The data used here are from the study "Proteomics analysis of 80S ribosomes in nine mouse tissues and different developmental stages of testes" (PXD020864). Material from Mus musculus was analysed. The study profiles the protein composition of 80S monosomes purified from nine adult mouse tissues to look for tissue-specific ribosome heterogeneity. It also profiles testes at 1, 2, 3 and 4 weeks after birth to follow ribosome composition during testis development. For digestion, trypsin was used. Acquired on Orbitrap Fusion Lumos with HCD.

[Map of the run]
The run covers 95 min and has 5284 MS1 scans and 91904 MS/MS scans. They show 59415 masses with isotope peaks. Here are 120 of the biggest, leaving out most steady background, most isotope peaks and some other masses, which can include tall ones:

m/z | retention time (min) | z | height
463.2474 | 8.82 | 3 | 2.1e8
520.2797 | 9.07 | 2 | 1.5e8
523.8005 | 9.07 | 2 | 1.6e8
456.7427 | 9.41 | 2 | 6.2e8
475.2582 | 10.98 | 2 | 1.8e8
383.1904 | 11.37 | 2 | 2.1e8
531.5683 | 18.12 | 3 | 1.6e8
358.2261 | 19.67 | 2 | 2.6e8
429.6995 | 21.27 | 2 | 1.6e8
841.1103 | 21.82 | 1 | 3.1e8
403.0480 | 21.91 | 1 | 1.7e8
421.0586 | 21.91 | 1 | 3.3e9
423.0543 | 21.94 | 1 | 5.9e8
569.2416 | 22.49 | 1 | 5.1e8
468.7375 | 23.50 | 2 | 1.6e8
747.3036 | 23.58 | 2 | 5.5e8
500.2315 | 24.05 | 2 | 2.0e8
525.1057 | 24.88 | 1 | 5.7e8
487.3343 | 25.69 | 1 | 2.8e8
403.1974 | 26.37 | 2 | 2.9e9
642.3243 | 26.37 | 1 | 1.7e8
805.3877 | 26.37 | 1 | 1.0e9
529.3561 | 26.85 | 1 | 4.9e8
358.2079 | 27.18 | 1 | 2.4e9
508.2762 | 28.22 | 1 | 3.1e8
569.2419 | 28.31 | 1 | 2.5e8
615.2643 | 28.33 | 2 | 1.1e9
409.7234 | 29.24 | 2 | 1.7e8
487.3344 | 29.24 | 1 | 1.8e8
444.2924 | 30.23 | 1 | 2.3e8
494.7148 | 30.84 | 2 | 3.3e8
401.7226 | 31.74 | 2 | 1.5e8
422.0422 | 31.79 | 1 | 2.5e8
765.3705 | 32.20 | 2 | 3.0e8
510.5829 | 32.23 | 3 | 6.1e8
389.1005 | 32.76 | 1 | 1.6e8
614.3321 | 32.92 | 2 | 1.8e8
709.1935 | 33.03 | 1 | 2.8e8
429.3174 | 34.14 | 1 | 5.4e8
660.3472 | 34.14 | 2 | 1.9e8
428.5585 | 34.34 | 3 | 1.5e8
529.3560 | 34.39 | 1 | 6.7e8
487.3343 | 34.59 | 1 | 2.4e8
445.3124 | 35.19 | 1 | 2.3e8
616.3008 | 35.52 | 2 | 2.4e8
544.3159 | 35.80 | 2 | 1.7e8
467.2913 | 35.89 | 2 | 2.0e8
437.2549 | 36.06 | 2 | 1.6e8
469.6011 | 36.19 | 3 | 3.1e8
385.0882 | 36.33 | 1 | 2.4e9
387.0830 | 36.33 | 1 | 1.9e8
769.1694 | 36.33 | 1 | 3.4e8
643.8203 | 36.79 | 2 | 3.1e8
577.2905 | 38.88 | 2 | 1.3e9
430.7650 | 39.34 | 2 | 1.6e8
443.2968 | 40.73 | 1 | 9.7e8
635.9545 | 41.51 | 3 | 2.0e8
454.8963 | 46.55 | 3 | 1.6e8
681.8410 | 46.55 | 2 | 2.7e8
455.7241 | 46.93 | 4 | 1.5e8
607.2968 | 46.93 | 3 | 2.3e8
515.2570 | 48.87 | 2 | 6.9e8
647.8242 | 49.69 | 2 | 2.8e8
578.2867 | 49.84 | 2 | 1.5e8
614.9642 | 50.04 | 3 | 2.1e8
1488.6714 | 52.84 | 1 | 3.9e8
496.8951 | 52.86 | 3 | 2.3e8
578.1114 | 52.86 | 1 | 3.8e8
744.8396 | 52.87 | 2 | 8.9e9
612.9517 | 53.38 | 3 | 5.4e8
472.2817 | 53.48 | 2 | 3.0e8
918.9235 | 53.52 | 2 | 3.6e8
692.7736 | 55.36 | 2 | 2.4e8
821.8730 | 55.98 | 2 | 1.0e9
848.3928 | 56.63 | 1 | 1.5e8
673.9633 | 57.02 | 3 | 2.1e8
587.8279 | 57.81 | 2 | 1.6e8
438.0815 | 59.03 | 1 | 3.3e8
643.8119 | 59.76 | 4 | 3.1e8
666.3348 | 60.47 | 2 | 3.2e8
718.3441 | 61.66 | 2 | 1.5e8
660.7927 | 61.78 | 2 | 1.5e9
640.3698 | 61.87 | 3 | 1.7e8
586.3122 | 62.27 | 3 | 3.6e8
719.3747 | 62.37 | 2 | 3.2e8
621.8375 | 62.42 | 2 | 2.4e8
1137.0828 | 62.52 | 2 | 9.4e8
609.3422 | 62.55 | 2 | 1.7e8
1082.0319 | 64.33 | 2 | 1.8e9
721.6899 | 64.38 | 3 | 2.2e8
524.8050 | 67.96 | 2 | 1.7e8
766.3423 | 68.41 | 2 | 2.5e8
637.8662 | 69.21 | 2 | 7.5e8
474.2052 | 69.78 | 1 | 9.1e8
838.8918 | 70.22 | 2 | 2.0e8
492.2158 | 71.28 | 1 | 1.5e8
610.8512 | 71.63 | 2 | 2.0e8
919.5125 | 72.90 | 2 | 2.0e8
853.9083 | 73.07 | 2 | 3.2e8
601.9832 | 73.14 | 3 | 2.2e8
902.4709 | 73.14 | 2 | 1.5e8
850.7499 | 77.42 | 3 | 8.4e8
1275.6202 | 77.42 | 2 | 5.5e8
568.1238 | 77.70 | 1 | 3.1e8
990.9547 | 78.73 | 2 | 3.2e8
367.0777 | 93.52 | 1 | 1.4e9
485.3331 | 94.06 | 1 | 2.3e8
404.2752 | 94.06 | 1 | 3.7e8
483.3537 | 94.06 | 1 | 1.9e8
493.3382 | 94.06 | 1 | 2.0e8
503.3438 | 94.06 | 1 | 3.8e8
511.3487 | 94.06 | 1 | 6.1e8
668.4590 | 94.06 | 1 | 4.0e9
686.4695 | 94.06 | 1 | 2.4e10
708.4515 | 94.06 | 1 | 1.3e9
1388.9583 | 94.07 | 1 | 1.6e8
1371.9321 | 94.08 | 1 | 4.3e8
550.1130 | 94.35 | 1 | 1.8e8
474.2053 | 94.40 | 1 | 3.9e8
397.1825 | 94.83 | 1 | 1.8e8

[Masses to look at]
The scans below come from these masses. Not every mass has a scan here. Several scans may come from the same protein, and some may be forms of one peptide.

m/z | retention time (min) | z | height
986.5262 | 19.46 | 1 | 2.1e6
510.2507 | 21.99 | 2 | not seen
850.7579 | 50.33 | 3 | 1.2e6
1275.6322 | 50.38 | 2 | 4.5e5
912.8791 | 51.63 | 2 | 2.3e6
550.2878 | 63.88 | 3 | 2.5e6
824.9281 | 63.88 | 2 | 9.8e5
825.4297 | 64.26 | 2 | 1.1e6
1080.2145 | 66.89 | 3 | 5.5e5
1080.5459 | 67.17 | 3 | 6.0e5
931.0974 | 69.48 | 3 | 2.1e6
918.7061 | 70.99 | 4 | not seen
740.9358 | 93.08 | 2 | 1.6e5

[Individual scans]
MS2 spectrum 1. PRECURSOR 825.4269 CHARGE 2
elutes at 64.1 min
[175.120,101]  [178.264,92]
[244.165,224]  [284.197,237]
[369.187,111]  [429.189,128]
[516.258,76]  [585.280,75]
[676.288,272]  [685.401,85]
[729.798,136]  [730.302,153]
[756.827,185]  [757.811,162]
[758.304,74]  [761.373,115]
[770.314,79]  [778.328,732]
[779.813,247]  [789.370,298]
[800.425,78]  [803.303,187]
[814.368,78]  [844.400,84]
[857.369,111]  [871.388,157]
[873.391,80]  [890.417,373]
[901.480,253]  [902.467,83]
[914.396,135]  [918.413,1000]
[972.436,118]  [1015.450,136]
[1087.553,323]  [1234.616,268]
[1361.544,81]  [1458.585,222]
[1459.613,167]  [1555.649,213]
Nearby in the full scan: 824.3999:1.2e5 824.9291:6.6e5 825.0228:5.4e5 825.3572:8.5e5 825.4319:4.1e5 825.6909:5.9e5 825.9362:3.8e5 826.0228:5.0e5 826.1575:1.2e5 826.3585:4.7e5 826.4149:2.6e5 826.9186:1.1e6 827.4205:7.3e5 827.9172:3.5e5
Peak identities: 244.17: y2, 284.20: b3, 685.40: y6, 800.43: y7, 901.48: y8, 1087.55: y9, 1234.62: y10
Sequence: LGLMFWTDQGKQPK via the M+1 peak - firm, 99%
Source protein: Low-density lipoprotein receptor-related protein 2 (Lrp2, A2ARV4)

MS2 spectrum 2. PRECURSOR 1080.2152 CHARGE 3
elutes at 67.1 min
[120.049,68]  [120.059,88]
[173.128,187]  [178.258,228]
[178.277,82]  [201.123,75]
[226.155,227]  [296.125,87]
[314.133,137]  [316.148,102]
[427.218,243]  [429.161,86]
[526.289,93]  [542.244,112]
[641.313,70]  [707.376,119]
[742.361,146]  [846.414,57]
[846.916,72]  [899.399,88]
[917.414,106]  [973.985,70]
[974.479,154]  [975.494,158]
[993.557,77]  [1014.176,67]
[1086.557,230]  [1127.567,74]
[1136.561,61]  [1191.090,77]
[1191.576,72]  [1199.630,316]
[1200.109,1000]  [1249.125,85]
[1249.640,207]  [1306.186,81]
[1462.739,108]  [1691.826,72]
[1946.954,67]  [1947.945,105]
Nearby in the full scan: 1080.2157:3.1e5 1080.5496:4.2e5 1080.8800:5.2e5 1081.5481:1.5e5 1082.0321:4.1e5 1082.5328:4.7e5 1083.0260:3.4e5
Peak identities: 173.13: a2, 201.12: b2, 296.13: PSE-H2O internal, 314.13: PSE internal, 316.15: b3, 427.22: PSEI internal, 429.16: DPSE internal, 526.29: PSEIV internal, 707.38: y5, 742.36: b7, 846.41: y15 2+, 846.92: y15 2+ 13C, 973.99: y18 2+, 974.48: y18 2+ 13C, 993.56: y8, 1086.56: y20 2+, 1191.09: y22-NH3 2+, 1249.13: y23 2+, 1691.83: y15, 1946.95: y18, 1947.95: y18 13C
Sequence: SIDPSEIVPEPKPASPGADETQGTKWNIFK - good, 90%
Source protein: Low-density lipoprotein receptor-related protein 2 (Lrp2, A2ARV4)

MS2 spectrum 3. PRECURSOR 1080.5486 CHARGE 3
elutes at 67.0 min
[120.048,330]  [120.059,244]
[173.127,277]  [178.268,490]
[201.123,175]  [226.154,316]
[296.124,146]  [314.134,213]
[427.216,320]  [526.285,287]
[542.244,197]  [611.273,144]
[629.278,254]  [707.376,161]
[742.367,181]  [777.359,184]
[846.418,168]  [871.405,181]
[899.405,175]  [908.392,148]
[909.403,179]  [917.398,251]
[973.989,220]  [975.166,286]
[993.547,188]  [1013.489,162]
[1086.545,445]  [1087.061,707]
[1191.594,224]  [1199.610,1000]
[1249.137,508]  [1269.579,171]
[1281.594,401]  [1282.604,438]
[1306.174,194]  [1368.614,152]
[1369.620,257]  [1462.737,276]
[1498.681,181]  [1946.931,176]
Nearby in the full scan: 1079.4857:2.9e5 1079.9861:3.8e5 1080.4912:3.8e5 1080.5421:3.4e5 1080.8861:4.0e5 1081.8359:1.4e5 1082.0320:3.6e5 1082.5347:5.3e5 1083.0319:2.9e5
Peak identities: 173.13: a2, 201.12: b2, 296.12: PSE-H2O internal, 314.13: PSE internal, 427.22: PSEI internal, 526.29: PSEIV internal, 611.27: b6-H2O, 629.28: b6, 707.38: y5, 742.37: b7, 846.42: y15 2+, 973.99: y18 2+, 975.17: y27 3+, 993.55: y8, 1086.55: y20 2+, 1199.61: y22 2+, 1249.14: y23 2+, 1946.93: y18
Sequence: SIDPSEIVPEPKPASPGADETQGTKWNIFK via the M+1 peak - good, 90%
Source protein: Low-density lipoprotein receptor-related protein 2 (Lrp2, A2ARV4)

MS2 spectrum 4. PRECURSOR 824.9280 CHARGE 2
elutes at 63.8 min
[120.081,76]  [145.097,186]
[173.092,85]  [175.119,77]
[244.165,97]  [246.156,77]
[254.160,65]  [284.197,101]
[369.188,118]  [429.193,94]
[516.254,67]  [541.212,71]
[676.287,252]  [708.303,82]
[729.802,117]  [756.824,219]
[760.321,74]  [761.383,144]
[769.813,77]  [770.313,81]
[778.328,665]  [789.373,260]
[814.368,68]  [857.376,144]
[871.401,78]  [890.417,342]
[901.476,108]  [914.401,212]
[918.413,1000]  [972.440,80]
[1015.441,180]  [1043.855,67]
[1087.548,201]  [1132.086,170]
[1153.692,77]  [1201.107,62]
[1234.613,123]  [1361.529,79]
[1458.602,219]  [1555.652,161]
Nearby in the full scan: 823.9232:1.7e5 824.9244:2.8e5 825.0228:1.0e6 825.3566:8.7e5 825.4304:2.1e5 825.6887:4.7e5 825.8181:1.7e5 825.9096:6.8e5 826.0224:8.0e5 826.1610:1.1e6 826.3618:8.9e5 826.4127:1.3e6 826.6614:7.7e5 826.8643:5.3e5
Peak identities: 120.08: imm. F, 244.17: y2, 284.20: b3, 901.48: y8, 1087.55: y9, 1234.61: y10
Sequence: LGLMFWTDQGKQPK - good, 90%
Source protein: Low-density lipoprotein receptor-related protein 2 (Lrp2, A2ARV4)

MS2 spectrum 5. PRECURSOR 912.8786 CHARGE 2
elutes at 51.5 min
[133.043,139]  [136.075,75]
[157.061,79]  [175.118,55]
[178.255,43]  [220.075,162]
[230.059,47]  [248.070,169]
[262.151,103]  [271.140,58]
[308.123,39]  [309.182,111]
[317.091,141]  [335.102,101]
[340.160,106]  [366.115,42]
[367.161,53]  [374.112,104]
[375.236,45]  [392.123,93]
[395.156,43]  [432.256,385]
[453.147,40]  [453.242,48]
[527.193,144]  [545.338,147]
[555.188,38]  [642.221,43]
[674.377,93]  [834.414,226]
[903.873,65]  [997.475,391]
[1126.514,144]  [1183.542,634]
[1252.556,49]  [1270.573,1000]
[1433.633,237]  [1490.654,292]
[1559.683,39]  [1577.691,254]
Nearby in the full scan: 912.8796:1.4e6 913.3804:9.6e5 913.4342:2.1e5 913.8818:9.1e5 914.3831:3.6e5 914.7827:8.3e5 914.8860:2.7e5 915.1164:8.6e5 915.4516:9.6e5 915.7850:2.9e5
Peak identities: 133.04: a1, 136.08: imm. Y, 175.12: y1, 220.08: a2, 230.06: b2-H2O, 248.07: b2, 262.15: y2, 308.12: SGY internal, 317.09: b3-H2O, 335.10: b3, 374.11: b4-H2O, 375.24: y3, 392.12: b4, 395.16: SSGY internal, 432.26: y4, 453.15: EYC(+57.02) internal, 527.19: a5, 545.34: y5, 555.19: b5, 642.22: b6, 674.38: y6, 834.41: y7, 903.87: precursor-H2O 2+, 997.48: y8, 1126.51: y9, 1183.54: y10, 1252.56: y11-H2O, 1270.57: y11, 1433.63: y12, 1490.65: y13, 1559.68: y14-H2O, 1577.69: y14
Sequence: C(+57.02)SSGYSGEYC(+57.02)EIGLSR - firm, 99%
Source protein: Low-density lipoprotein receptor-related protein 2 (Lrp2, A2ARV4)

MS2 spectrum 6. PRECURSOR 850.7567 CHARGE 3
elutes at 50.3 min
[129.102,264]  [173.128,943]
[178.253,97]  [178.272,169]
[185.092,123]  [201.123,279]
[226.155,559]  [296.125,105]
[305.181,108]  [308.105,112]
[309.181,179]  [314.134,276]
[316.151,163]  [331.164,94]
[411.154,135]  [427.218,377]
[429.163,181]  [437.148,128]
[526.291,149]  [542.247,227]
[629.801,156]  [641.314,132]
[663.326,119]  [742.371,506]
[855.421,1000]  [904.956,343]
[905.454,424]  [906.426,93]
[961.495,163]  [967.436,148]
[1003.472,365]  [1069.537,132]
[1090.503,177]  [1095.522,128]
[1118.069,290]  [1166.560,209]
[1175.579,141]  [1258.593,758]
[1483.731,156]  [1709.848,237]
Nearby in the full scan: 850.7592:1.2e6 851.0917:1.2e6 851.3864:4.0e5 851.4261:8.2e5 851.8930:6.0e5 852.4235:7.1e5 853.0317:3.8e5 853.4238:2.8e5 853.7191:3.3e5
Against scan 2, this peptide measures about 688.38 Da lighter. The peaks in common include that scan's b2, b3 and b7. Moved by the same mass, divided by the ion's charge: that scan's y8 to 305.18 (y3 here), y15 to 1003.47 (y10 here), y18 to 1258.59 (y13 here), y18 2+ to 629.80 (y13 2+ here), y23 2+ to 904.96 (y18 2+ here).
Peak identities: 129.10: y1-H2O, 173.13: a2, 185.09: PS internal, 201.12: b2, 226.16: PK internal, 296.13: PSE-H2O internal, 305.18: y3, 314.13: PSE internal, 316.15: b3, 427.22: PSEI internal, 429.16: DPSE internal, 526.29: PSEIV internal, 629.80: y13 2+, 663.33: y6, 742.37: b7, 855.42: y17 2+, 904.96: y18 2+, 905.45: y18 2+ 13C, 906.43: y9, 961.50: y19 2+, 1003.47: y10, 1069.54: y21 2+, 1090.50: y11, 1118.07: y22 2+, 1166.56: y23-H2O 2+, 1175.58: y23 2+, 1258.59: y13, 1483.73: y15, 1709.85: y17
Sequence: SIDPSEIVPEPKPASPGADETQGTK - firm, 99%
Source protein: Low-density lipoprotein receptor-related protein 2 (Lrp2, A2ARV4)

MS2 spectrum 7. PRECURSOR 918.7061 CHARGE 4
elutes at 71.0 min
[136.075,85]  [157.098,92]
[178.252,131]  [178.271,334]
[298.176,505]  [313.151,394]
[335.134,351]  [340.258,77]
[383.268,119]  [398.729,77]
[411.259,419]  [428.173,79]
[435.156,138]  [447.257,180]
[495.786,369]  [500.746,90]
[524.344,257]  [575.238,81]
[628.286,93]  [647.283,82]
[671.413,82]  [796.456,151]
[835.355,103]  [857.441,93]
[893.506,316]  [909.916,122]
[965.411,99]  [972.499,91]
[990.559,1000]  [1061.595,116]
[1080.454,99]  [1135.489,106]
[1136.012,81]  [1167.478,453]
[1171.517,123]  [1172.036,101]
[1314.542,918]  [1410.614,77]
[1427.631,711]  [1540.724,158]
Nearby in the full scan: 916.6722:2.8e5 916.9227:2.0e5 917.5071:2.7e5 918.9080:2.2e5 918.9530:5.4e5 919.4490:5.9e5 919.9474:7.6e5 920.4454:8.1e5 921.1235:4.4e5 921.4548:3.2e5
Peak identities: 136.08: imm. Y, 298.18: y3-NH3, 313.15: b3-H2O, 398.73: y8 2+, 411.26: y4-NH3, 428.17: b4-NH3, 447.26: y9 2+, 495.79: y10 2+, 575.24: b5-NH3, 796.46: y8, 835.36: b7, 893.51: y9, 990.56: y10, 1061.60: y11, 1135.49: b19 2+
Sequence: QTTNFENPIYAEMDTEQKEAVAVAPPPSPSLPAK via the M+1 peak - tentative, 55%
Source protein: Low-density lipoprotein receptor-related protein 2 (Lrp2, A2ARV4), if the peptide is right

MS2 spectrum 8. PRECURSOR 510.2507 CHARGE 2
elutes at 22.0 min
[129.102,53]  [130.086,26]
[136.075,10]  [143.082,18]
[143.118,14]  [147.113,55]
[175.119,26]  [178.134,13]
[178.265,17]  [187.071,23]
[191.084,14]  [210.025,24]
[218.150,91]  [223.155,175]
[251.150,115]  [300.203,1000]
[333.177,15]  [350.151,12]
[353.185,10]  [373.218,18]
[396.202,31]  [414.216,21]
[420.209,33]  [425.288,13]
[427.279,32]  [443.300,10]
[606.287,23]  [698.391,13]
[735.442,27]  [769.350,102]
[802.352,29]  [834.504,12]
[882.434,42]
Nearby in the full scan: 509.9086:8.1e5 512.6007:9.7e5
Peak identities: 129.10: y1-H2O, 130.09: y1-NH3, 136.08: imm. Y, 147.11: y1, 218.15: y2, 223.16: a2, 251.15: b2, 333.18: y3, 396.20: b3-H2O, 414.22: b3, 420.21: y4, 606.29: y5, 769.35: y6, 802.35: b6, 882.43: y7
Sequence: HIYWSDAK - firm, 99%
Source protein: Low-density lipoprotein receptor-related protein 2 (Lrp2, A2ARV4)

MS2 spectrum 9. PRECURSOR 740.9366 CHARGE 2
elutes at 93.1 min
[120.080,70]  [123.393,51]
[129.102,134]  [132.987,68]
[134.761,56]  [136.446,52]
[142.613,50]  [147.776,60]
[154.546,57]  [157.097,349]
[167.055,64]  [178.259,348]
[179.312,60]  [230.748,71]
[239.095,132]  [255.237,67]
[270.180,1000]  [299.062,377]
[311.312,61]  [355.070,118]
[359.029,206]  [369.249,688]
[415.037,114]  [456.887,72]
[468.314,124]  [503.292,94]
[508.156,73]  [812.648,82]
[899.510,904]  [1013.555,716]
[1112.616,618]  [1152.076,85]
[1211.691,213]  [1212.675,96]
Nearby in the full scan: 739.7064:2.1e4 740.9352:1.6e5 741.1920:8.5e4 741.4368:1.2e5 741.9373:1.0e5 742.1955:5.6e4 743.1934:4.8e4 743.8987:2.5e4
Peak identities: 129.10: a1, 157.10: b1, 270.18: b2, 369.25: b3, 468.31: b4, 503.29: y4, 899.51: y7, 1013.56: y8, 1112.62: y9, 1211.69: y10
Sequence: (+43.01)-LLVVNPWLTQVR - good, 90%
Source protein: Low-density lipoprotein receptor-related protein 2 (Lrp2, A2ARV4)

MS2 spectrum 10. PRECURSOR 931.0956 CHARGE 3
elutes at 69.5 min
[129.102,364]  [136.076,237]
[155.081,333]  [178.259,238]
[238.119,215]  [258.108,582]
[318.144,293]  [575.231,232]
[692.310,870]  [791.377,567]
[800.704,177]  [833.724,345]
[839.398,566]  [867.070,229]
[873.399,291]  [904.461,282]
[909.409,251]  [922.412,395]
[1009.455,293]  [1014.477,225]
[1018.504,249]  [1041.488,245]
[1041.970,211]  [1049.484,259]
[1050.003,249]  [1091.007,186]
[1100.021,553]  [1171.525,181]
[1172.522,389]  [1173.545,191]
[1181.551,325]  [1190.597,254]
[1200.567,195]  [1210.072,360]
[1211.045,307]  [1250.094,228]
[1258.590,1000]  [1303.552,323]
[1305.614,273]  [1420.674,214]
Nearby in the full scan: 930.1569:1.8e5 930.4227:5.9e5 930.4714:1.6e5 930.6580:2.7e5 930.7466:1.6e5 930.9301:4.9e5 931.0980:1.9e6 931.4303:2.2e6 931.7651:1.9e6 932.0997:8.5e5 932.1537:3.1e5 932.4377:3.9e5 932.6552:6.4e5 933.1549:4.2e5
Peak identities: 136.08: imm. Y, 155.08: PG internal, 258.11: b3-H2O, 318.14: PGY internal, 692.31: y6, 791.38: y7, 839.40: y23 3+, 904.46: y8, 1018.50: y9, 1041.49: b20-H2O 2+, 1041.97: b20-NH3 2+, 1049.48: y19 2+, 1091.01: y20-H2O 2+, 1100.02: y20 2+, 1181.55: y21 2+, 1190.60: y11, 1210.07: y22 2+, 1258.59: y23 2+, 1305.61: y12
Sequence: SSTPGYTATEDTFKDTANLVKEDSDV - good, 90%
Source protein: Low-density lipoprotein receptor-related protein 2 (Lrp2, A2ARV4)

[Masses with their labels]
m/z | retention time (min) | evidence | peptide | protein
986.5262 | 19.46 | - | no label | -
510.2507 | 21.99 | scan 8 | HIYWSDAK | Lrp2
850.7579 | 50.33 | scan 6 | SIDPSEIVPEPKPASPGADETQGTK | Lrp2
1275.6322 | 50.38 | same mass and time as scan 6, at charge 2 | SIDPSEIVPEPKPASPGADETQGTK | Lrp2
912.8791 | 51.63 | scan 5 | C(+57.02)SSGYSGEYC(+57.02)EIGLSR | Lrp2
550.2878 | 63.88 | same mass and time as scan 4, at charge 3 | LGLMFWTDQGKQPK | Lrp2
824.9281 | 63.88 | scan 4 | LGLMFWTDQGKQPK | Lrp2
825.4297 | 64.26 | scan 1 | LGLMFWTDQGKQPK via the M+1 peak | Lrp2
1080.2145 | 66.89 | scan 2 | SIDPSEIVPEPKPASPGADETQGTKWNIFK | Lrp2
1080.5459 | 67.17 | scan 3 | SIDPSEIVPEPKPASPGADETQGTKWNIFK via the M+1 peak | Lrp2
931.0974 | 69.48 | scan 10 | SSTPGYTATEDTFKDTANLVKEDSDV | Lrp2
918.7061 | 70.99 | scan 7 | QTTNFENPIYAEMDTEQKEAVAVAPPPSPSLPAK via the M+1 peak (uncertain) | Lrp2, if the peptide is right
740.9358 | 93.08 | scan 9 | (+43.01)-LLVVNPWLTQVR | Lrp2

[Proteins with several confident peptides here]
- Scans 1, 2, 3, 4, 5, 6, 8, 9 and 10: 7 peptides of Low-density lipoprotein receptor-related protein 2 (Lrp2, A2ARV4). These scans cover residues 4157-4164, 4198-4211, 4310-4321, 4403-4418, 4563-4592 and 4635-4660 of its 4660 residues. Scan 7 may belong here too.